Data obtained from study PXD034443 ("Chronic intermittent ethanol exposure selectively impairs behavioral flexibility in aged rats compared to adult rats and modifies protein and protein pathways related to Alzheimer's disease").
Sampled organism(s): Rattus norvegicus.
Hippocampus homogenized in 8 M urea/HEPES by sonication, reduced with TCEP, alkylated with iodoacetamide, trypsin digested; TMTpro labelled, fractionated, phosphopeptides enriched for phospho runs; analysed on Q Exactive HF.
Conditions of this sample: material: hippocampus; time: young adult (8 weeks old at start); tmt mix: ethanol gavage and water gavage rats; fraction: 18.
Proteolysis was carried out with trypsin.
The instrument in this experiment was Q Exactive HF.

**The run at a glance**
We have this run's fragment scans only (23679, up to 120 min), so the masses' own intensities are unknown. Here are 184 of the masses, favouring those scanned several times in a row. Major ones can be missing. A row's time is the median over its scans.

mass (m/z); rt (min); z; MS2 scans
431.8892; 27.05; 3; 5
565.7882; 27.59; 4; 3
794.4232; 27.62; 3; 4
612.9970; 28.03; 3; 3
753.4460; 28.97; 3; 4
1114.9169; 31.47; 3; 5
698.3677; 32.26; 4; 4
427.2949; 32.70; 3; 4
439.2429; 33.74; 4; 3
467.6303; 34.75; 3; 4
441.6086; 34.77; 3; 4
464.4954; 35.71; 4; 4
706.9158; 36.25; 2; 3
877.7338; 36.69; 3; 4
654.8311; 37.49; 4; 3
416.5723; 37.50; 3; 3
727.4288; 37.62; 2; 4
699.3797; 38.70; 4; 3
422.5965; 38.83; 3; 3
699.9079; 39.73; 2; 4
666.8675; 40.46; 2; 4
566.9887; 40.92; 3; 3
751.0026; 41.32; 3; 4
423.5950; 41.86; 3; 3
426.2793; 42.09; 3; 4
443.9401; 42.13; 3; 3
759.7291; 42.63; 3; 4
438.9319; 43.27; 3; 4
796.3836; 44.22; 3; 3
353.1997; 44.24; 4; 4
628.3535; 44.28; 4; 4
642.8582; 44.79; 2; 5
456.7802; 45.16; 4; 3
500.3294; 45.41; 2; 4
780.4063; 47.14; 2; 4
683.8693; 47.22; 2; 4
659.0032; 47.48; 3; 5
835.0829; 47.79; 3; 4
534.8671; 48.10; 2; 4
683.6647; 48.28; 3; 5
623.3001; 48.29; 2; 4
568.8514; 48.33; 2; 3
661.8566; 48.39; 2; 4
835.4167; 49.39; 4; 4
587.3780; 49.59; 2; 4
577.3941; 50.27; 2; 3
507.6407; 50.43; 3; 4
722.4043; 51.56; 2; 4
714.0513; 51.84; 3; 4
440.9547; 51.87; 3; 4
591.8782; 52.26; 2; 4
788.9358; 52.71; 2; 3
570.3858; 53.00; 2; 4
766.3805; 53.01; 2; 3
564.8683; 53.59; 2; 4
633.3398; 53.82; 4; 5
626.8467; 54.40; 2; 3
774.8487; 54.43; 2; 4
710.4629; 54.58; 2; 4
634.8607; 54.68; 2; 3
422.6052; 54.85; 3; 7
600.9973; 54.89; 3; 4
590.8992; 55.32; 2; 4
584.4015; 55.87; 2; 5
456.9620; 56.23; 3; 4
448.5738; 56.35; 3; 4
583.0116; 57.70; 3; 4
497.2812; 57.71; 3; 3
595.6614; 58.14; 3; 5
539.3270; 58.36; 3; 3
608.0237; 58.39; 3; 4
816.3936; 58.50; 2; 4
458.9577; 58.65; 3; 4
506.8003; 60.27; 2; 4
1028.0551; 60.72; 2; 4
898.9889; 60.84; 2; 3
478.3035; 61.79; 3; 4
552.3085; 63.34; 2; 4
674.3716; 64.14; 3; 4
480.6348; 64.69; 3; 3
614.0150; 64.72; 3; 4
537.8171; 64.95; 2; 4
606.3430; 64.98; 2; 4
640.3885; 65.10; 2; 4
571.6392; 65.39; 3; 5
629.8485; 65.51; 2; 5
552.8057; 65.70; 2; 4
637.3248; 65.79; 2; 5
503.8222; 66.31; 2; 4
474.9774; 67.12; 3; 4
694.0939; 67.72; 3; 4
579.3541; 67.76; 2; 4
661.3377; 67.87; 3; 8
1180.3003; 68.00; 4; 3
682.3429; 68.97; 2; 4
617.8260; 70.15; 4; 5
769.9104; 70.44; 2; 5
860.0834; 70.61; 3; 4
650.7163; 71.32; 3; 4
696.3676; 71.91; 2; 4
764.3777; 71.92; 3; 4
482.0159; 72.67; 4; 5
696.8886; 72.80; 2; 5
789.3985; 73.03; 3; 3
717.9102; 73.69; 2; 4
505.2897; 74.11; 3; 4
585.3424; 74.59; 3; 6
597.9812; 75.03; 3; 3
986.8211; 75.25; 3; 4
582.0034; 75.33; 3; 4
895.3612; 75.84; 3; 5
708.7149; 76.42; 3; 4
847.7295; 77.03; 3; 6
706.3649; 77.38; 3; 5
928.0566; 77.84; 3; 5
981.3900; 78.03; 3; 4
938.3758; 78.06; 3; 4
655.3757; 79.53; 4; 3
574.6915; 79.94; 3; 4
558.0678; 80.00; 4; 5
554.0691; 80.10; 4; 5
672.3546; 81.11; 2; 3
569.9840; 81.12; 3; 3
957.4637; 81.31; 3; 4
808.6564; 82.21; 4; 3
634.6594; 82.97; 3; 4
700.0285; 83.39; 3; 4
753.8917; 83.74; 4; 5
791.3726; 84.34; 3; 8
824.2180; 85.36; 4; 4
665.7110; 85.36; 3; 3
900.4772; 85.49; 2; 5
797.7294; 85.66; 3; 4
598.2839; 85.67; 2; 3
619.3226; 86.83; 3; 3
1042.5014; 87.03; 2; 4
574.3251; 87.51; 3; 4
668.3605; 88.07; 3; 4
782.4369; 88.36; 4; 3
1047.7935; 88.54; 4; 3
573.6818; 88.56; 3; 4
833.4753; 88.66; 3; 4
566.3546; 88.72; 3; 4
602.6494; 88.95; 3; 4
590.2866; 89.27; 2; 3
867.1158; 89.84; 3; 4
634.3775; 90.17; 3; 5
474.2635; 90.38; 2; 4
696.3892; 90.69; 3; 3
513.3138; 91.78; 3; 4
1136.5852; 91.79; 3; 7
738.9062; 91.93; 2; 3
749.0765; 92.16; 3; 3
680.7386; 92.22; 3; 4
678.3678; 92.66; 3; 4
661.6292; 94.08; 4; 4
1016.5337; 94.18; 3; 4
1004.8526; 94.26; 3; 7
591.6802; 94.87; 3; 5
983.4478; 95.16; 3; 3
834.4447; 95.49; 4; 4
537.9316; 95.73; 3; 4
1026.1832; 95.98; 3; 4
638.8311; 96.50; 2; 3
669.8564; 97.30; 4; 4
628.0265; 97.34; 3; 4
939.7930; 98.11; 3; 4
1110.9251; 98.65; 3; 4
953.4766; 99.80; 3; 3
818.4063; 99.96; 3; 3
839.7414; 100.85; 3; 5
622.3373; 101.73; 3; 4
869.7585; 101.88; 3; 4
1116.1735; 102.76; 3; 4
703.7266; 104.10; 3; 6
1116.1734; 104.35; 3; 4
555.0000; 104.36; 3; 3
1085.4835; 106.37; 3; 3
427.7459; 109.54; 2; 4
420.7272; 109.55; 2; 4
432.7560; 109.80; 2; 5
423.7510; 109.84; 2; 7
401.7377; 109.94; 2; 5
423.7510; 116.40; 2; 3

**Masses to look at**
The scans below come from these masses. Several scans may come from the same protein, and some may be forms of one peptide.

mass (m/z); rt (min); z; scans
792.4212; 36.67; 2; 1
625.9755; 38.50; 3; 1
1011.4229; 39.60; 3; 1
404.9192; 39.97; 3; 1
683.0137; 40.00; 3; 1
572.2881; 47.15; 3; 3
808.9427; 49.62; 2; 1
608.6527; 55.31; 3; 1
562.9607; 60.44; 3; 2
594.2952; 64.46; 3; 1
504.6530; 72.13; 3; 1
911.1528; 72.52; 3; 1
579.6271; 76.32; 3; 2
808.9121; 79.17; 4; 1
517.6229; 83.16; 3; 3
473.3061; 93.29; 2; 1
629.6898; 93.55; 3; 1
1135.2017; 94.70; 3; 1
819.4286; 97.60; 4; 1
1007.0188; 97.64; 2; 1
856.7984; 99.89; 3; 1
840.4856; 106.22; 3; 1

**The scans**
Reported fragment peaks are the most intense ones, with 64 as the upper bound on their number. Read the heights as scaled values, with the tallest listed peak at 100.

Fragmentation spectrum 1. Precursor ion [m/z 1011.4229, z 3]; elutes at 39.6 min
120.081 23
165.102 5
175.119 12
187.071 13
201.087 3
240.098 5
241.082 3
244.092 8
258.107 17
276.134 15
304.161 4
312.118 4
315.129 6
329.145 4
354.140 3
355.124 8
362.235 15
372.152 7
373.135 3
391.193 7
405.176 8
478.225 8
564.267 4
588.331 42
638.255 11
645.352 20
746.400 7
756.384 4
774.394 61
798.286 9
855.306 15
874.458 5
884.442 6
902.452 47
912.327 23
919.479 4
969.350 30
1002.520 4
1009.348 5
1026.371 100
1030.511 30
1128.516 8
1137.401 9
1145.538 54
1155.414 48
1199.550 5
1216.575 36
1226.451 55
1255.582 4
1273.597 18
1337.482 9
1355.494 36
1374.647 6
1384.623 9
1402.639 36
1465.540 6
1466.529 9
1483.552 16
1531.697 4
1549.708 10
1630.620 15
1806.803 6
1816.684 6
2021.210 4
Interpreted peaks:
120.08 → Imm-F
175.12 → y1
187.07 → internal-EG
201.09 → internal-EA
240.10 → internal-EQ-H2O
244.09 → internal-QD
258.11 → internal-EQ
276.13 → internal-FQ
304.16 → y2
315.13 → internal-GEQ
329.15 → internal-QEA
362.24 → b1
372.15 → internal-QQD
373.14 → internal-DAGE
391.19 → y3
405.18 → internal-EFQ
478.23 → y4
588.33 → b3
638.26 → y5
645.35 → b4
746.40 → a5
756.38 → b5-H2O
774.39 → b5
798.29 → y6
855.31 → y7
874.46 → a6
884.44 → b6-H2O
902.45 → b6
912.33 → y8
969.35 → y9
1002.52 → a7
1009.35 → y10-NH3
1026.37 → y10
1030.51 → b7
1128.52 → b8-NH3
1137.40 → y11-H2O
1145.54 → b8
1155.41 → y11
1199.55 → b9-NH3
1216.58 → b9
1226.45 → y12
1255.58 → b10-H2O
1273.60 → b10
1337.48 → y13-H2O
1355.49 → y13
1374.65 → a11
1384.62 → b11-H2O
1402.64 → b11
1465.54 → y14-H2O
1466.53 → y14-NH3
1483.55 → y14
1531.70 → b12-H2O
1549.71 → b12
1630.62 → y15
1806.80 → b14
1816.68 → y17
Best hit: (+304.21)-GPEGEQQDAGEFQEAEGGGGC(+57.02)C(+57.02)SSER
Assignment confidence: firm
Source protein: Potassium voltage-gated channel subfamily A member 6 (Kcna6, P17659)

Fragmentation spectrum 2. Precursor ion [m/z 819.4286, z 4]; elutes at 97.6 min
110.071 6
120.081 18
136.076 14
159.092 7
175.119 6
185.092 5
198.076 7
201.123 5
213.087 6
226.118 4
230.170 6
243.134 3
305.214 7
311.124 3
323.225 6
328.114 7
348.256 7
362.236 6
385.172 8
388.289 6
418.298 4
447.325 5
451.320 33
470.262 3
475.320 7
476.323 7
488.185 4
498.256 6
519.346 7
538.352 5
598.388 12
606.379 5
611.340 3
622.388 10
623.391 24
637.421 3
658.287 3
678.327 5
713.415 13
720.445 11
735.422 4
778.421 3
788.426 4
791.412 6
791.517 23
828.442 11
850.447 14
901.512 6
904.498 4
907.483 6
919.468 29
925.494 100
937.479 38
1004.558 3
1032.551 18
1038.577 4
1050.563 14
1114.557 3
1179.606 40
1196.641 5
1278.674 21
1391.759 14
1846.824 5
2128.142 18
Interpreted peaks:
120.08 → Imm-F
185.09 → internal-PS
201.12 → internal-IS
213.09 → internal-PD
243.13 → internal-IE
305.21 → intact tag
328.11 → internal-PDD
385.17 → internal-PSEA
451.32 → y1
498.26 → internal-PSEAL
519.35 → b2
598.39 → y2
606.38 → b3
611.34 → internal-PSEALI
713.42 → y3
735.42 → b4
828.44 → y4
850.45 → b5
907.48 → y5-H2O
919.47 → b6-H2O
925.49 → y5
937.48 → b6
1032.55 → b7-H2O
1038.58 → y6
1050.56 → b7
1179.61 → b8
1278.67 → b9
1391.76 → b10
Best hit: (+304.21)-TISEDSIEVLSTC(+57.02)PSEALIPDDFK(+304.21)
Assignment confidence: firm
Source protein: SMCR8-C9orf72 complex subunit (Smcr8, D3ZJR6)

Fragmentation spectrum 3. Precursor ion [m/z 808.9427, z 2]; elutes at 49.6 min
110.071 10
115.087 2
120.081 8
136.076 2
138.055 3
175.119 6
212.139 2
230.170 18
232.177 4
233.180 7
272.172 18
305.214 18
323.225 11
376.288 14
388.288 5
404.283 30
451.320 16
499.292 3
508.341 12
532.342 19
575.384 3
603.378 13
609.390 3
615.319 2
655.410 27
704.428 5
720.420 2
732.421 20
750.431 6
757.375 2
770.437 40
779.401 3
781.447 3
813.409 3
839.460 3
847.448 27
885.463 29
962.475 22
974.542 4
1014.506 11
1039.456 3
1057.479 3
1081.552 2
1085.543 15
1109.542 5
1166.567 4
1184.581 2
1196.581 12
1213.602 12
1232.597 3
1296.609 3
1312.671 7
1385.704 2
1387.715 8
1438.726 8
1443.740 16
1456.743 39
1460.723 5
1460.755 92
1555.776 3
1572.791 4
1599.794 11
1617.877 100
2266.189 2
Interpreted peaks:
120.08 → Imm-F
305.21 → intact tag
376.29 → a1
404.28 → b1
451.32 → y1
508.34 → y2
532.34 → b2
575.38 → a3
603.38 → b3
655.41 → y3
704.43 → a4
732.42 → b4
770.44 → y4
847.45 → b5
885.46 → y5
962.48 → b6
1014.51 → y6
1081.55 → a7
1085.54 → y7
1109.54 → b7
1166.57 → b8
1196.58 → y8-NH3
1213.60 → y8
Best hit: (+304.21)-VQAEN(+0.98)DFGK(+304.21)
Assignment confidence: firm
Source protein: Neurofascin (Nfasc, P97685)

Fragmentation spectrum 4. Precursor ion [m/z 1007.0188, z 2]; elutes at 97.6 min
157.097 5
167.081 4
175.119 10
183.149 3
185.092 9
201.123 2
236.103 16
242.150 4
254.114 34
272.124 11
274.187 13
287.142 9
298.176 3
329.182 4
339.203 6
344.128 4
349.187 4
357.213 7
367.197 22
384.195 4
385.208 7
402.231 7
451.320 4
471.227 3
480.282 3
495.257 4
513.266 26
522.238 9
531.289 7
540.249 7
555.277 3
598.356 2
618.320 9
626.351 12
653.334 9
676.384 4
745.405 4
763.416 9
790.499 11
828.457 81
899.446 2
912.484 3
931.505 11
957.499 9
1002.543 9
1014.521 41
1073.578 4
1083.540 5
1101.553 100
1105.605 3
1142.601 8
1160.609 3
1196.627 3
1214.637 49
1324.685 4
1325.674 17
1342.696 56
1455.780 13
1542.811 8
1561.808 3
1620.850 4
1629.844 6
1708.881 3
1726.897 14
Interpreted peaks:
157.10 → internal-PS-CO
167.08 → internal-PS-H2O
175.12 → y1
185.09 → internal-PS
201.12 → internal-SI
242.15 → internal-IQ
254.11 → internal-PSS-H2O
272.12 → internal-PSS
274.19 → y2
287.14 → b2
298.18 → internal-LPS
329.18 → internal-SIQ
384.20 → b3
385.21 → internal-LPSS
471.23 → b4
513.27 → internal-PSSIQ
531.29 → y5
540.25 → b5-H2O
555.28 → internal-PLSGAE
618.32 → y6
626.35 → internal-PSSIQI
653.33 → b6-H2O
828.46 → y8
912.48 → b8
957.50 → y9
1014.52 → y10
1083.54 → y11-H2O
1101.55 → y11
1196.63 → y12-H2O
1214.64 → y12
1324.69 → y13-H2O
1325.67 → y13-NH3
1342.70 → y13
1455.78 → y14
1542.81 → y15
1629.84 → y16
1708.88 → y17-H2O
1726.90 → y17
Best hit: (+42.01)-MLPSSIQISGEPLSGAEVR
Assignment confidence: firm
Source protein: Leucine-rich repeat-containing protein 73 (Lrrc73, Q587K4)

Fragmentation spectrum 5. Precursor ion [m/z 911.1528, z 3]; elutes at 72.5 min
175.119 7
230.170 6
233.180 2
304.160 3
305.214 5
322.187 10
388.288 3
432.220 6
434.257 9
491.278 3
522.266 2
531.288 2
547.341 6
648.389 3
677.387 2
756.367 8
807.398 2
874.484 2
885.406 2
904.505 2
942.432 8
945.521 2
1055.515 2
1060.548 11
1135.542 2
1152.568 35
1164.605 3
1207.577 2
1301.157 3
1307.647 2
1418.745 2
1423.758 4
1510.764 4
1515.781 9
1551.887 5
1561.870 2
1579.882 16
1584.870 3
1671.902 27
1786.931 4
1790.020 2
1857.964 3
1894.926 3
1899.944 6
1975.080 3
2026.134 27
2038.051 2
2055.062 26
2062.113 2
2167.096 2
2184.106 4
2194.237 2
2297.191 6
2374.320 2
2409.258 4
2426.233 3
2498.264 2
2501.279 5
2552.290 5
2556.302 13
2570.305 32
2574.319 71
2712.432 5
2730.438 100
Interpreted peaks:
175.12 → y1
305.21 → intact tag
322.19 → y2
434.26 → b1
522.27 → y4
547.34 → b2
648.39 → a3
756.37 → y6
874.48 → b5
885.41 → y7
904.51 → internal-PTADSK(+304.21)
942.43 → y8
945.52 → b6
1055.52 → y9
1060.55 → b7
1135.54 → y10-NH3
1152.57 → y10
1551.89 → a9
1561.87 → b9-H2O
1579.88 → b9
1584.87 → y11
1671.90 → y12
1786.93 → y13
1790.02 → b11
1857.96 → y14
2038.05 → y16-H2O
2167.10 → y17-H2O
Best hit: (+304.21)-ELEPTADSK(+304.21)PLGESFAEFR
Assignment confidence: firm
Source protein: Synergin gamma (Synrg, Q9JKC9)

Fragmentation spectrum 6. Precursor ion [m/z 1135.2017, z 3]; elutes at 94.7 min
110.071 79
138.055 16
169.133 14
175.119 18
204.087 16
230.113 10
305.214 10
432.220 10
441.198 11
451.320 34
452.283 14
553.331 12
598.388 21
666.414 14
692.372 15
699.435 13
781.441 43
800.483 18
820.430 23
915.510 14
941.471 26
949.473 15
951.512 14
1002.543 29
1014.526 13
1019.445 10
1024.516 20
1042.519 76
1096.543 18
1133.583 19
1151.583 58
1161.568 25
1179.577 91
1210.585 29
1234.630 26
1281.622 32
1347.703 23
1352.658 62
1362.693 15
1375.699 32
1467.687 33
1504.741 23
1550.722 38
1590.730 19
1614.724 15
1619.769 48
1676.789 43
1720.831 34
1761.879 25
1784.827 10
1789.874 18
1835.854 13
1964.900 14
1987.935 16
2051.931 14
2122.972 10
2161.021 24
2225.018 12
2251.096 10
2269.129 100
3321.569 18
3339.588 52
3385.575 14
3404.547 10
Interpreted peaks:
110.07 → Imm-H
175.12 → y1
305.21 → intact tag
432.22 → y3
441.20 → internal-PVED
452.28 → b1
553.33 → b2
666.41 → b3
692.37 → y5
781.44 → b4
820.43 → y6
941.47 → b5
949.47 → y7
1014.53 → a6
1024.52 → b6-H2O
1042.52 → b6
1096.54 → y8
1151.58 → a7
1161.57 → b7-H2O
1179.58 → b7
1210.59 → y9
1281.62 → y10
1347.70 → a9
1352.66 → y11
1375.70 → b9
1467.69 → y12
1504.74 → b10
1550.72 → b24++
1614.72 → y13
1619.77 → b11
1676.79 → b12
1720.83 → y15-CH4SO
1761.88 → a13
1784.83 → y15
1789.87 → b13
1835.85 → y16-CH4SO
1964.90 → y17-CH4SO
1987.94 → b15-CH4SO
2051.93 → b15
2122.97 → b16
2161.02 → y19-CH4SO
2225.02 → y19
Best hit: (+304.21)-FTLDC(+57.02)THPVEDGIM(+15.99)DAANFEQFLQER
Assignment confidence: firm
Source protein: Large ribosomal subunit protein eL22 (Rpl22, P47198)

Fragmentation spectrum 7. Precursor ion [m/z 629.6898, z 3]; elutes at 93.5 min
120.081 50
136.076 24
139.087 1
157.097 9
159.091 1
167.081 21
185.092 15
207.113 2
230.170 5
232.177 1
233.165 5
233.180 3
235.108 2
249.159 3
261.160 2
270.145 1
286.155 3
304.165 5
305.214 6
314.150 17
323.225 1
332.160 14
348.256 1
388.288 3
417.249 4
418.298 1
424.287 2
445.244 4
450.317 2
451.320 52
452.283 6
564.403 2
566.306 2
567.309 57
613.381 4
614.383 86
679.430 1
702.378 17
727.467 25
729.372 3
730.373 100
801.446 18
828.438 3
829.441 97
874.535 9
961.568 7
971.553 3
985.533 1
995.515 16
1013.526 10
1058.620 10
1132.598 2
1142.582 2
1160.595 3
Interpreted peaks:
120.08 → Imm-F
136.08 → Imm-Y
157.10 → internal-PS-CO
167.08 → internal-PS-H2O
185.09 → internal-PS
207.11 → internal-SF-CO
233.17 → internal-FL-CO
235.11 → internal-SF
261.16 → internal-FL
305.21 → intact tag
314.15 → internal-PSF-H2O
332.16 → internal-PSF
424.29 → a1
445.24 → internal-PSFL
451.32 → y1
452.28 → b1
567.31 → b2
614.38 → y2
702.38 → a3
727.47 → y3
730.37 → b3
801.45 → a4
829.44 → b4
874.54 → y4
961.57 → y5
985.53 → a6
995.52 → b6-H2O
1013.53 → b6
1058.62 → y6
1132.60 → a7
1142.58 → b7-H2O
1160.60 → b7
Best hit: (+304.21)-FDYVPSFLYK(+304.21)
Assignment confidence: firm
Source protein: SMCR8-C9orf72 complex subunit (Smcr8, D3ZJR6)

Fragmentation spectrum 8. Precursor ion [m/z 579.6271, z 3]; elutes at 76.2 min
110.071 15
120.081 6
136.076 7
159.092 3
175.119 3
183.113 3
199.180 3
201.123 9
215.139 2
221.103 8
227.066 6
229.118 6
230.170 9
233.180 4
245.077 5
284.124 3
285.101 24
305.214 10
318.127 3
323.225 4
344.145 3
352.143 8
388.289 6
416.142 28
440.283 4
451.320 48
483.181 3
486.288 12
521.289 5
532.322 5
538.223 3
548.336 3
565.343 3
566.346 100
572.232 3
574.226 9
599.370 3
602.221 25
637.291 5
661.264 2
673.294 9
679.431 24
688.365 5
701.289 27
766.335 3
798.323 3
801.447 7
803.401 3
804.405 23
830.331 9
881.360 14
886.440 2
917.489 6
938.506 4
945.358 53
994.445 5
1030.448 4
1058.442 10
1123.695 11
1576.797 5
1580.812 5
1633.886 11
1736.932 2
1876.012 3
Interpreted peaks:
110.07 → Imm-H
159.09 → Imm-W
201.12 → internal-VE-CO
221.10 → b2-CH4SO
227.07 → internal-ED-H2O
229.12 → internal-VE
245.08 → internal-ED
285.10 → b2
305.21 → intact tag
318.13 → internal-MW
344.15 → internal-VED
352.14 → b3-CH4SO
416.14 → b3
451.32 → y1
538.22 → b4-CH4SO
548.34 → y2-H2O
566.35 → y2
574.23 → a4
602.22 → b4
637.29 → b5-CH4SO
673.29 → a5
679.43 → y3
701.29 → b5
766.34 → b6-CH4SO
830.33 → b6
881.36 → b7-CH4SO
945.36 → b7
994.45 → b8-CH4SO
1030.45 → a8
1058.44 → b8
Best hit: M(+15.99)HMWVEDLLDK(+304.21)
Assignment confidence: good
Not ruled out: MH(+15.99)MWVEDLLDK(+304.21), speculative
Source protein: Prenylcysteine oxidase 1 (Pcyox1, Q99ML5)

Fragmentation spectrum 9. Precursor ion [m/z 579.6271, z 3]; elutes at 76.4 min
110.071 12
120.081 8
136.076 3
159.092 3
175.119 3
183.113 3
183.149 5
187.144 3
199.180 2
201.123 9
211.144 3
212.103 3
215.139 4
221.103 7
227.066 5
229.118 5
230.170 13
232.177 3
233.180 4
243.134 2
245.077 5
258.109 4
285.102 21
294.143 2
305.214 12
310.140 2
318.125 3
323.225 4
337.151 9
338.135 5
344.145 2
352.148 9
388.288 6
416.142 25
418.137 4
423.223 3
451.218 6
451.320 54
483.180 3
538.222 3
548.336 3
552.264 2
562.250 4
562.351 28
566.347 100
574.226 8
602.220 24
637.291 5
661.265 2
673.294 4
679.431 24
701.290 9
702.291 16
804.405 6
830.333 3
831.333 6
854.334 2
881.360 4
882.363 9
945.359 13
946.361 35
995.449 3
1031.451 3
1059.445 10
The same precursor as scan 8 and at about the same time. The peaks in common include scan 8's b3, b4, b5, b6, b7, y1, y2 and y3.
Interpreted peaks:
110.07 → Imm-H
159.09 → Imm-W
201.12 → internal-VE-CO
221.10 → b2-CH4SO
227.07 → internal-ED-H2O
229.12 → internal-VE
245.08 → internal-ED
285.10 → b2
305.21 → intact tag
318.13 → internal-MW
344.15 → internal-VED
416.14 → b3
451.32 → y1
538.22 → b4-CH4SO
548.34 → y2-H2O
566.35 → y2
574.23 → a4
602.22 → b4
637.29 → b5-CH4SO
673.29 → a5
679.43 → y3
701.29 → b5
830.33 → b6
881.36 → b7-CH4SO
945.36 → b7
Best hit: M(+15.99)HMWVEDLLDK(+304.21)
Assignment confidence: good
Not ruled out: MH(+15.99)MWVEDLLDK(+304.21), speculative
Source protein: Prenylcysteine oxidase 1 (Pcyox1, Q99ML5)

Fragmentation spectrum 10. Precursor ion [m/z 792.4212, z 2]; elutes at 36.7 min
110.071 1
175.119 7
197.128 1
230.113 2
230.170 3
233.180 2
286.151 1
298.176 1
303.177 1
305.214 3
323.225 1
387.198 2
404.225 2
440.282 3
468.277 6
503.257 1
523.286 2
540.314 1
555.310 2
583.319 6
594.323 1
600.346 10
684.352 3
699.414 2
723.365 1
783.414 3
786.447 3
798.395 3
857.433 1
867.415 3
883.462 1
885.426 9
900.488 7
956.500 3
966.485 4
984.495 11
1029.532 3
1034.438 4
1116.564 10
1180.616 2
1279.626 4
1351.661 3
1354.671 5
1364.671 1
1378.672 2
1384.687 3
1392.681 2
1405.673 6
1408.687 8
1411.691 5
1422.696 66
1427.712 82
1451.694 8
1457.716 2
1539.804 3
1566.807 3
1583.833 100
Interpreted peaks:
175.12 → y1
286.15 → y2-NH3
298.18 → internal-PVT
303.18 → y2
305.21 → intact tag
387.20 → y3-NH3
404.23 → y3
440.28 → a1
468.28 → b1
555.31 → b2
583.32 → y5-NH3
600.35 → y5
684.35 → b3
699.41 → y6
783.41 → precursor-H2O++
786.45 → y7
798.40 → b4
857.43 → a5
867.42 → b5-H2O
883.46 → y8-NH3
885.43 → b5
900.49 → y8
956.50 → a6
966.49 → b6-H2O
984.50 → b6
1029.53 → y9
1116.56 → y10
1180.62 → b8
1583.83 → precursor
Best hit: (+304.21)-YSENSVPVTQR
Assignment confidence: firm
Source protein: RGD1566320 (Predicted) (Smim26, A6K766)

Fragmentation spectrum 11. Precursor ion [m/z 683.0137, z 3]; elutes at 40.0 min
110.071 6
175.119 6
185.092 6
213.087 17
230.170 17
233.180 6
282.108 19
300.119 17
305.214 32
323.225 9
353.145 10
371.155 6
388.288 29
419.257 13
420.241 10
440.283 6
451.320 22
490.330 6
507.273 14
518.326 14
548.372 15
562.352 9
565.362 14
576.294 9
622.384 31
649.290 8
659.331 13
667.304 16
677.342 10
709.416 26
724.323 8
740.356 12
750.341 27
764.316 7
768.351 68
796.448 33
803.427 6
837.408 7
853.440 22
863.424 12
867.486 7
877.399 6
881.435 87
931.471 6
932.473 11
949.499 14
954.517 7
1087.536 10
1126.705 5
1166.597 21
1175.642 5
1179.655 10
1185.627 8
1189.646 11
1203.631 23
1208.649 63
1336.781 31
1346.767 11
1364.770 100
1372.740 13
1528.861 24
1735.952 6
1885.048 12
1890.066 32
Interpreted peaks:
282.11 → internal-PDS-H2O
300.12 → internal-PDS
305.21 → intact tag
371.16 → internal-PDSA
451.32 → y1
507.27 → b2
565.36 → y2
622.38 → y3
649.29 → b3-H2O
667.30 → b3
677.34 → precursor-NH3+++
709.42 → y4
740.36 → a4
750.34 → b4-H2O
768.35 → b4
796.45 → y5
853.44 → a5
863.42 → b5-H2O
867.49 → y6
881.44 → b5
954.52 → y7
1166.60 → y9
Best hit: (+304.21)-SDC(+57.02)TLPDSASSGNK(+304.21)
Assignment confidence: firm
Source protein: Ribosome quality control complex subunit TCF25 (Tcf25, A0A8I6ASZ5)

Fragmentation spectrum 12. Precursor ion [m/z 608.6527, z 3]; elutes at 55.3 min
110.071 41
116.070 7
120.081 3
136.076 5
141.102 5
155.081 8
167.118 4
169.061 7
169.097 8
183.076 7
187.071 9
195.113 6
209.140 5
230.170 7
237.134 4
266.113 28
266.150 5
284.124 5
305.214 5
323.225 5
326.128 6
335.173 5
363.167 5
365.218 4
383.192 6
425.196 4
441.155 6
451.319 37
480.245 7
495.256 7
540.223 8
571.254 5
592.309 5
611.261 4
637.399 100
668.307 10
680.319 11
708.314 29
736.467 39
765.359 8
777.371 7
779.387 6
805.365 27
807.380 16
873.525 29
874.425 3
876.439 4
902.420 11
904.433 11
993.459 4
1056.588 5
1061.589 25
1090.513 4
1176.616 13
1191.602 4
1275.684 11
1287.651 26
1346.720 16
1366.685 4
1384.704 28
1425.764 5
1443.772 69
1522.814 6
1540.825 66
Interpreted peaks:
110.07 → Imm-H
141.10 → internal-PA-CO
155.08 → internal-GP
167.12 → internal-PP-CO
169.06 → b2-H2O
169.10 → internal-PA
187.07 → b2
195.11 → internal-PP
209.14 → internal-HV-CO
237.13 → internal-HV
266.11 → b3-H2O
266.15 → internal-PPA
284.12 → b3
305.21 → intact tag
326.13 → internal-GMH
363.17 → b4-H2O
365.22 → internal-PPAV
383.19 → internal-PAVD
425.20 → internal-GMHV
441.16 → internal-DGMH
451.32 → y1
480.25 → internal-PPAVD
571.25 → internal-PAVDGM
637.40 → y2
736.47 → y3
873.53 → y4
1061.59 → y6
1176.62 → y7
1275.68 → y8
1346.72 → y9
1425.76 → y10-H2O
1443.77 → y10
1522.81 → y11-H2O
1540.83 → y11
Best hit: EGPPPAVDGMHVWK(+304.21)
Assignment confidence: firm
Source protein: Prenylcysteine oxidase 1 (Pcyox1, Q99ML5)

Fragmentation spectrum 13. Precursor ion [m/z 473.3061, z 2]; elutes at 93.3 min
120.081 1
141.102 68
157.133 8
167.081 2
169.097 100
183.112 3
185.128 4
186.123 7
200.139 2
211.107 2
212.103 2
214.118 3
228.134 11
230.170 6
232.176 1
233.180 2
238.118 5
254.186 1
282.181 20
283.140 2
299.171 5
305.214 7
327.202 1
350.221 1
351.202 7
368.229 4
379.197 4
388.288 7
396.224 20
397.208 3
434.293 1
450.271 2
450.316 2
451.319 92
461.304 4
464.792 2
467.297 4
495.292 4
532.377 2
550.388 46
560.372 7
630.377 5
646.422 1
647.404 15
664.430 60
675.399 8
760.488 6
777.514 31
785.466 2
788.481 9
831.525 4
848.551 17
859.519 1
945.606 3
Interpreted peaks:
141.10 → a2
169.10 → b2
214.12 → internal-GGV
228.13 → internal-LGG
254.19 → a3
282.18 → b3
305.21 → intact tag
327.20 → internal-LGGV
368.23 → a5
396.22 → b5
434.29 → y1-NH3
451.32 → y1
464.79 → precursor-NH3++
467.30 → a6
495.29 → b6
532.38 → y2-H2O
550.39 → y2
646.42 → y4-H2O
647.40 → y4-NH3
664.43 → y4
760.49 → y5-NH3
777.51 → y5
945.61 → precursor
Best hit: APLGGVK(+304.21)
Assignment confidence: tentative

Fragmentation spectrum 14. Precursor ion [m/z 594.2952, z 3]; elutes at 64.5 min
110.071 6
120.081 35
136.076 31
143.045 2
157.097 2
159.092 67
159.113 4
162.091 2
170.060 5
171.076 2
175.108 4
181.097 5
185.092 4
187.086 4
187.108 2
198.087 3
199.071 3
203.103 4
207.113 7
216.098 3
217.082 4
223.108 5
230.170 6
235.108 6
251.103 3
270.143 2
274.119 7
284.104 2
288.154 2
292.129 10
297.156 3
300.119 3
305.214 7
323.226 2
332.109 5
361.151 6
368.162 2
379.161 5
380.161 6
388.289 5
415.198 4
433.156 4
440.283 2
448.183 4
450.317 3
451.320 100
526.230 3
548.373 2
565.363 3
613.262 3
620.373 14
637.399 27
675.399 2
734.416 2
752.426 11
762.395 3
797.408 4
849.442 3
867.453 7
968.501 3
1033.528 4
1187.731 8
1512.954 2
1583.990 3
Interpreted peaks:
120.08 → Imm-F
136.08 → Imm-Y
159.09 → Imm-W
159.11 → internal-SV-CO
175.11 → internal-TT-CO
185.09 → internal-TT-H2O
187.11 → internal-SV
198.09 → internal-QS-H2O
199.07 → internal-TD-H2O
203.10 → internal-TT
207.11 → a2
216.10 → internal-QS
217.08 → internal-TD
223.11 → internal-SY-CO
235.11 → b2
251.10 → internal-SY
270.14 → internal-SVT-H2O
288.15 → internal-SVT
292.13 → internal-YQ
305.21 → intact tag
332.11 → internal-TDD
361.15 → internal-SYQ-H2O
379.16 → internal-SYQ
380.16 → b3-H2O
433.16 → internal-TTDD
451.32 → y1
526.23 → b4
613.26 → b5
620.37 → y2-NH3
637.40 → y2
734.42 → y3-H2O
752.43 → y3
849.44 → y4-H2O
867.45 → y4
968.50 → y5
Best hit: FSYQSVTTDDWK(+304.21)
Assignment confidence: firm
Source protein: Leukotriene A-4 hydrolase (Lta4h, P30349)

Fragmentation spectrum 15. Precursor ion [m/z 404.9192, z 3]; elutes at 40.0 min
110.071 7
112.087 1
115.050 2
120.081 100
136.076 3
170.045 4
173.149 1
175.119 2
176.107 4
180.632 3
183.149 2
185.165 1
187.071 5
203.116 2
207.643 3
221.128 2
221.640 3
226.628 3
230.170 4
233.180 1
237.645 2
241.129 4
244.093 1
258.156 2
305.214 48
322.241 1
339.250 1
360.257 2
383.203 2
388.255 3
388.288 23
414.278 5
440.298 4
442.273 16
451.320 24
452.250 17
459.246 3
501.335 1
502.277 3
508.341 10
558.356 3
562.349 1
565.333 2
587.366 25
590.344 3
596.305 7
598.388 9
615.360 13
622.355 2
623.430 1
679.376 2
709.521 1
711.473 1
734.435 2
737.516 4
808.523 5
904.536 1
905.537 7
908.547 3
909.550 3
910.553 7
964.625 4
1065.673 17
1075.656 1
Interpreted peaks:
112.09 → Imm-R-NH3
120.08 → Imm-F
203.12 → b3++
221.13 → a2
305.21 → intact tag
451.32 → y1
502.28 → b4
587.37 → a5
598.39 → y2
615.36 → b5
711.47 → y3
808.52 → y4
964.63 → y5
1065.67 → y6
Best hit: FTRPLFK(+304.21)
Assignment confidence: firm
Source protein: Leukotriene A-4 hydrolase (Lta4h, P30349)

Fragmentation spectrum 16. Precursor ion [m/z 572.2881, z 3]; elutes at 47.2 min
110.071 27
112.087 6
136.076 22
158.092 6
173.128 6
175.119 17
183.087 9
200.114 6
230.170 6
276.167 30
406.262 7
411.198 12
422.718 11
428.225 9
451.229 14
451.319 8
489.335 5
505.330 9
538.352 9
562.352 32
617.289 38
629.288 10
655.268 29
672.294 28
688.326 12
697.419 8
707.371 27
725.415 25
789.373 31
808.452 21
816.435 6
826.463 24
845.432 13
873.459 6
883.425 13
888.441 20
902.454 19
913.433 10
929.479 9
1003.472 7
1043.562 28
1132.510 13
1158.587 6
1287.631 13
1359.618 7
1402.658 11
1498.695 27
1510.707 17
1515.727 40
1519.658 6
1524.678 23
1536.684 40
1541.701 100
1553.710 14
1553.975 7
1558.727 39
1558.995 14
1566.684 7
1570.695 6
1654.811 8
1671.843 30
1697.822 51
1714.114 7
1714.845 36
Interpreted peaks: none made
Best hit: none found

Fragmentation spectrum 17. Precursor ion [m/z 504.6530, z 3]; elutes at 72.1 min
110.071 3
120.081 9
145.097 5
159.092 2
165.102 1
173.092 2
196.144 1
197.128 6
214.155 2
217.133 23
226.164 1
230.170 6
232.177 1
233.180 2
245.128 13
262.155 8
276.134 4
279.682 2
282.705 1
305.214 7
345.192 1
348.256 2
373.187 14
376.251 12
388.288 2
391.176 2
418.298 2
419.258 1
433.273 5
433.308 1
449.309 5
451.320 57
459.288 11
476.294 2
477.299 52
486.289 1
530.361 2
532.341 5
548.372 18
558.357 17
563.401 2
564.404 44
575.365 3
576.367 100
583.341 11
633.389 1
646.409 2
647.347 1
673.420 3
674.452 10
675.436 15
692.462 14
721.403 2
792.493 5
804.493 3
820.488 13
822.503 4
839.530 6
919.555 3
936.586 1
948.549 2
Interpreted peaks:
120.08 → Imm-F
197.13 → internal-VP
217.13 → internal-PF-CO
226.16 → y1++
245.13 → internal-PF
276.13 → internal-FQ
282.71 → y2++
305.21 → intact tag
348.26 → a1
373.19 → internal-PFQ
376.25 → b1
433.31 → y1-H2O
449.31 → a2
451.32 → y1
459.29 → b2-H2O
477.30 → b2
548.37 → a3
558.36 → b3-H2O
564.40 → y2
576.37 → b3
673.42 → b4
674.45 → y3-H2O
675.44 → y3-NH3
692.46 → y3
792.49 → a5
820.49 → b5
822.50 → y4-NH3
839.53 → y4
919.56 → y5-NH3
936.59 → y5
948.55 → b6
Best hit: (+304.21)-ATVPFQLK(+304.21)
Assignment confidence: firm
Source protein: Family with sequence similarity 117, member B (Fam117b, F1M8D5)

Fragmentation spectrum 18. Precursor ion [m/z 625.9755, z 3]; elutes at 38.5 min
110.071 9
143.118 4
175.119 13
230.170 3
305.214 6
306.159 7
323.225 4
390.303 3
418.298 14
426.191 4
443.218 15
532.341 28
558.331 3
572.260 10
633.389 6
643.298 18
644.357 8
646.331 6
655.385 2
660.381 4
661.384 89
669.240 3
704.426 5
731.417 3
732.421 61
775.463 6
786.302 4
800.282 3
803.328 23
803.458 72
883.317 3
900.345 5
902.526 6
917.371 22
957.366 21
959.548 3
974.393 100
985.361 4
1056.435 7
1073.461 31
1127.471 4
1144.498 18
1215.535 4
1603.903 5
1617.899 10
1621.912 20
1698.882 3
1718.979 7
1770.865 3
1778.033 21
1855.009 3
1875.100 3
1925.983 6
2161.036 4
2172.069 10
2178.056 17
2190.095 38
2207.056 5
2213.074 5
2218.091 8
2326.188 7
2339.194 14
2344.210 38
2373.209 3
Interpreted peaks:
110.07 → Imm-H
175.12 → y1
305.21 → intact tag
306.16 → y2
390.30 → a1
418.30 → b1
426.19 → y3-NH3
443.22 → y3
532.34 → b2
572.26 → y4
633.39 → a3
643.30 → y5
644.36 → b3-NH3
661.38 → b3
704.43 → a4
732.42 → b4
775.46 → a5
786.30 → y6-NH3
803.33 → y6
803.46 → b5
900.35 → y7-NH3
902.53 → b6
917.37 → y7
957.37 → y8-NH3
959.55 → b7
974.39 → y8
1056.44 → y9-NH3
1073.46 → y9
1127.47 → y10-NH3
1144.50 → y10
1215.54 → y11
Best hit: (+304.21)-LNEAAVGNC(+57.02)AEHMR
Assignment confidence: firm
Source protein: Coiled-coil-helix-coiled-coil-helix domain containing 5 (Predicted), isoform CRA_a (Chchd5, A6HQ50)

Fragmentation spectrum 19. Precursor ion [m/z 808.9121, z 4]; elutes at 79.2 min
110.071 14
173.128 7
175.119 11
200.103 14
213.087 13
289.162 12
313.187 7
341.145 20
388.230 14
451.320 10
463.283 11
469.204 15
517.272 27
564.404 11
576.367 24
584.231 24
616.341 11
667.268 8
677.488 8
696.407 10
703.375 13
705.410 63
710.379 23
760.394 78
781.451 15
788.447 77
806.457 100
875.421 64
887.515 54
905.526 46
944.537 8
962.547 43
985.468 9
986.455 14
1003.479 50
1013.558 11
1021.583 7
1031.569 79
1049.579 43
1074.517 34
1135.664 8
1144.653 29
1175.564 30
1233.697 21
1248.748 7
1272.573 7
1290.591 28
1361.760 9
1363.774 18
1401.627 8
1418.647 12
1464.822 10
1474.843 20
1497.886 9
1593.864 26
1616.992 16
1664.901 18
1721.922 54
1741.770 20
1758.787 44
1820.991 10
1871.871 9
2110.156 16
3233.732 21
Interpreted peaks:
175.12 → y1
200.10 → internal-AQ
213.09 → internal-PD
289.16 → y2
313.19 → internal-LAQ
341.15 → internal-PDQ
388.23 → y3
463.28 → b2
469.20 → internal-PDQQ
517.27 → y4
576.37 → b3
584.23 → internal-PDQQD
616.34 → y5
703.38 → y6
705.41 → b4
760.39 → y7
788.45 → b5-H2O
806.46 → b5
875.42 → y8
887.52 → b6-H2O
905.53 → b6
944.54 → b7-H2O
962.55 → b7
985.47 → y9-H2O
986.46 → y9-NH3
1003.48 → y9
1021.58 → a8
1031.57 → b8-H2O
1049.58 → b8
1074.52 → y10
1144.65 → b9-H2O
1175.56 → y11
1233.70 → b10
1272.57 → y12-H2O
1290.59 → y12
1361.76 → b11
1401.63 → y13-NH3
1418.65 → y13
1474.84 → b12
1741.77 → y16-NH3
1758.79 → y16
1871.87 → y17
Best hit: (+304.21)-ASLETVGSLAQLPDQQDTAQDGSVEVNR
Assignment confidence: firm
Source protein: Golgin A3 (Golga3, D3ZLD5)

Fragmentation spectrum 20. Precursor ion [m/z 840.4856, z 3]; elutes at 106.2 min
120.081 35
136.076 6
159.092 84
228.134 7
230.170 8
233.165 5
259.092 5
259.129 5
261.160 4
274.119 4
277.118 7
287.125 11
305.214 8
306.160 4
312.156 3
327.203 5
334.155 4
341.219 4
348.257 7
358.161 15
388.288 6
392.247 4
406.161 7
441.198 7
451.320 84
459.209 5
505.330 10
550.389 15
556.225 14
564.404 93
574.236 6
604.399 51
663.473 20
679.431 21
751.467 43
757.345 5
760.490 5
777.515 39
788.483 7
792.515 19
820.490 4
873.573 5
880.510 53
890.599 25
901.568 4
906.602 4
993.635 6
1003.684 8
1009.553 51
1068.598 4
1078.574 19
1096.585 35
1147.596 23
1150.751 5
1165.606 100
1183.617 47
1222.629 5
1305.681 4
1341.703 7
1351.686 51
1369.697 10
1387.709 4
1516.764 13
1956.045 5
Interpreted peaks:
120.08 → Imm-F
159.09 → Imm-W
228.13 → internal-IN
233.17 → internal-FI-CO
259.09 → internal-EE
261.16 → internal-FI
274.12 → internal-SW
277.12 → internal-FE
305.21 → intact tag
306.16 → internal-WF-CO
327.20 → internal-INV
334.16 → internal-WF
341.22 → internal-IIN
392.25 → b1
406.16 → internal-FEE
451.32 → y1
505.33 → b2
564.40 → y2
604.40 → b3
663.47 → y3
751.47 → b4
760.49 → y4-NH3
777.52 → y4
873.57 → y5-NH3
880.51 → b5
890.60 → y5
1003.68 → y6
1009.55 → b6
1078.57 → b7-H2O
1096.59 → b7
1150.75 → y7
1165.61 → b8-H2O
1183.62 → b8
1341.70 → a9
1351.69 → b9-H2O
1369.70 → b9
1516.76 → b10
1956.05 → b14
Best hit: (+304.21)-SLVFEESSWFIINVIK(+304.21)
Assignment confidence: firm
Source protein: Prenylcysteine oxidase 1 (Pcyox1, Q99ML5)

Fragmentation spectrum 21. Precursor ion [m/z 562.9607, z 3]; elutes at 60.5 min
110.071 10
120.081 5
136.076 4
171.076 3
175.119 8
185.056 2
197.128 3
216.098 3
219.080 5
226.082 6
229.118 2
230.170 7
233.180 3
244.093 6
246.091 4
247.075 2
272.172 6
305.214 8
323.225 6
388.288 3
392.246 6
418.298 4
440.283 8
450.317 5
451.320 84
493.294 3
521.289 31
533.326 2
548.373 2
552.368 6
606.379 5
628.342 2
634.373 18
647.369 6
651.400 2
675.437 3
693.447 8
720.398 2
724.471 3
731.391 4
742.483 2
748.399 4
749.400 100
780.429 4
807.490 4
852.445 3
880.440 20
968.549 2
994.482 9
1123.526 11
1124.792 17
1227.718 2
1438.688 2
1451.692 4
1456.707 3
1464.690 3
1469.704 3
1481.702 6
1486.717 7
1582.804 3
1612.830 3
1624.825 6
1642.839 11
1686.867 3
Interpreted peaks:
216.10 → internal-QD-CO
229.12 → internal-LD
244.09 → internal-QD
305.21 → intact tag
451.32 → y1
493.29 → a2
521.29 → b2
606.38 → a3
634.37 → b3
731.39 → b4-H2O
749.40 → b4
1686.87 → precursor
Best hit: (+304.21)-ESLDEQDDK(+304.21)
Assignment confidence: speculative
Source protein: GTP-binding protein 10 (Gtpbp10, A6K260), if the peptide is right

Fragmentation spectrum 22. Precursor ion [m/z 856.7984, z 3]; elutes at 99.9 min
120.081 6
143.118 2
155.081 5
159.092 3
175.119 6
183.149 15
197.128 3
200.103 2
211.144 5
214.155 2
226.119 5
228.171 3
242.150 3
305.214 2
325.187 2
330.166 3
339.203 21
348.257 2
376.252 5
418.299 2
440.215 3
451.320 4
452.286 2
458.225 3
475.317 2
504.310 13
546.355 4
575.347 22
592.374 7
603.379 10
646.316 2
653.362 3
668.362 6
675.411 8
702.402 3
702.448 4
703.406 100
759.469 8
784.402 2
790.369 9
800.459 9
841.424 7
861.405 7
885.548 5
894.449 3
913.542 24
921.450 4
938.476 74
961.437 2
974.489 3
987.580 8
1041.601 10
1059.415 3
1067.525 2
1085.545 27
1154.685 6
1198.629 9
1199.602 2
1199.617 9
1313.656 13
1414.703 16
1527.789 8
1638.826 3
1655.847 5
Interpreted peaks:
120.08 → Imm-F
155.08 → internal-PG
175.12 → y1
183.15 → internal-PI-CO
200.10 → internal-QA
211.14 → internal-PI
214.16 → internal-IQ-CO
226.12 → internal-QP
242.15 → internal-IQ
305.21 → intact tag
330.17 → internal-LTD
339.20 → internal-QPI
348.26 → a1
376.25 → b1
452.29 → internal-PIQL
458.23 → internal-QLTD
504.31 → b2
575.35 → b3
653.36 → y5
668.36 → internal-PIQLTD
675.41 → a4
703.41 → b4
784.40 → y6
800.46 → b5
841.42 → y7
885.55 → a6
913.54 → b6
921.45 → y8-NH3
938.48 → y8
1041.60 → b7
1067.53 → y9-H2O
1085.55 → y9
1154.69 → b8
1198.63 → y10
1313.66 → y11
1414.70 → y12
1527.79 → y13
1638.83 → y14-NH3
1655.85 → y14
Best hit: (+304.21)-AQAQPIQLTDLFPGMTYTLR
Assignment confidence: firm
Source protein: Neurofascin (Nfasc, P97685)

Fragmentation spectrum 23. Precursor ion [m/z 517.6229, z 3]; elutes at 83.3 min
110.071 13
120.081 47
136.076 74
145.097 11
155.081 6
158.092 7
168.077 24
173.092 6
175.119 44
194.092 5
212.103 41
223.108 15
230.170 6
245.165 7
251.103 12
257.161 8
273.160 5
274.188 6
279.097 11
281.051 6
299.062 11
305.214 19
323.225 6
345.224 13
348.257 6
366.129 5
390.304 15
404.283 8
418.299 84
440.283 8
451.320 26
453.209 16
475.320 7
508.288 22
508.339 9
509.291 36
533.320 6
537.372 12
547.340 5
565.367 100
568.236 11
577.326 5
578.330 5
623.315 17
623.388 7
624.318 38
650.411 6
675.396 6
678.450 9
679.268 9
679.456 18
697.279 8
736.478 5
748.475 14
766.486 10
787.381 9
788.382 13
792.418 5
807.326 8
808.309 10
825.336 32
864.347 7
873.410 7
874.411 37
Interpreted peaks:
120.08 → Imm-F
136.08 → Imm-Y
158.09 → y1-NH3
175.12 → y1
223.11 → internal-SY-CO
251.10 → internal-SY
257.16 → y2-NH3
274.19 → y2
279.10 → internal-YD
305.21 → intact tag
345.22 → y3
366.13 → internal-SYD
390.30 → a1
418.30 → b1
508.29 → y4
537.37 → a2
565.37 → b2
623.32 → y5
678.45 → b3
873.41 → y7
Best hit: (+304.21)-LFLSYDYAVR
Assignment confidence: firm
Source protein: Prenylcysteine oxidase 1 (Pcyox1, Q99ML5)

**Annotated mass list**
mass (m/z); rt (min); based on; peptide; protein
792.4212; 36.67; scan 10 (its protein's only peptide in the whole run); (+304.21)-YSENSVPVTQR; Smim26 (rests on one peptide)
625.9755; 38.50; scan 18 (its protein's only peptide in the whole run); (+304.21)-LNEAAVGNC(+57.02)AEHMR; Chchd5 (rests on one peptide)
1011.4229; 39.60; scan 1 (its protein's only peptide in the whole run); (+304.21)-GPEGEQQDAGEFQEAEGGGGC(+57.02)C(+57.02)SSER; Kcna6 (rests on one peptide)
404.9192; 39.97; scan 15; FTRPLFK(+304.21); Lta4h
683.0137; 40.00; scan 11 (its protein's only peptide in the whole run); (+304.21)-SDC(+57.02)TLPDSASSGNK(+304.21); Tcf25 (rests on one peptide)
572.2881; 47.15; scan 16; not assigned; -
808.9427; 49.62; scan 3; (+304.21)-VQAEN(+0.98)DFGK(+304.21); Nfasc
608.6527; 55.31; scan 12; EGPPPAVDGMHVWK(+304.21); Pcyox1
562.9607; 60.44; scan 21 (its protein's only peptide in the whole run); (+304.21)-ESLDEQDDK(+304.21) (only a guess); Gtpbp10, if the peptide is right (rests on one peptide)
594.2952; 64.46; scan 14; FSYQSVTTDDWK(+304.21); Lta4h
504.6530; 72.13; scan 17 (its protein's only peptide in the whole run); (+304.21)-ATVPFQLK(+304.21); Fam117b (rests on one peptide)
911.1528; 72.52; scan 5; (+304.21)-ELEPTADSK(+304.21)PLGESFAEFR; Synrg
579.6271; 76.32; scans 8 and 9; M(+15.99)HMWVEDLLDK(+304.21) (site uncertain); Pcyox1
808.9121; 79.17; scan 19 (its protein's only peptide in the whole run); (+304.21)-ASLETVGSLAQLPDQQDTAQDGSVEVNR; Golga3 (rests on one peptide)
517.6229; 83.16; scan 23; (+304.21)-LFLSYDYAVR; Pcyox1
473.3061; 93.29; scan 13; APLGGVK(+304.21) (uncertain); -
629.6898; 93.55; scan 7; (+304.21)-FDYVPSFLYK(+304.21); Smcr8
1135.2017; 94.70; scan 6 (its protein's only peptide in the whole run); (+304.21)-FTLDC(+57.02)THPVEDGIM(+15.99)DAANFEQFLQER; Rpl22 (rests on one peptide)
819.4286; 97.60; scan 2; (+304.21)-TISEDSIEVLSTC(+57.02)PSEALIPDDFK(+304.21); Smcr8
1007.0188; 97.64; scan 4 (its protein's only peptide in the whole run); (+42.01)-MLPSSIQISGEPLSGAEVR; Lrrc73 (rests on one peptide)
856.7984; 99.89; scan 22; (+304.21)-AQAQPIQLTDLFPGMTYTLR; Nfasc
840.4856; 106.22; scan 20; (+304.21)-SLVFEESSWFIINVIK(+304.21); Pcyox1

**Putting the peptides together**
- Scans 2 and 7: 2 peptides of SMCR8-C9orf72 complex subunit (Smcr8, D3ZJR6). These scans cover residues 510-533 and 925-934 of its 935 residues.
- Scans 3 and 22: 2 peptides of Neurofascin (Nfasc, P97685). These scans cover residues 801-809 and 1057-1076 of its 1240 residues.
- Scans 8, 9, 12, 20 and 23: 4 peptides of Prenylcysteine oxidase 1 (Pcyox1, Q99ML5). These scans cover residues 125-140, 152-162, 392-405 and 420-429 of its 504 residues.
- Scans 14 and 15: 2 peptides of Leukotriene A-4 hydrolase (Lta4h, P30349). These scans cover residues 415-426 and 567-573 of its 611 residues.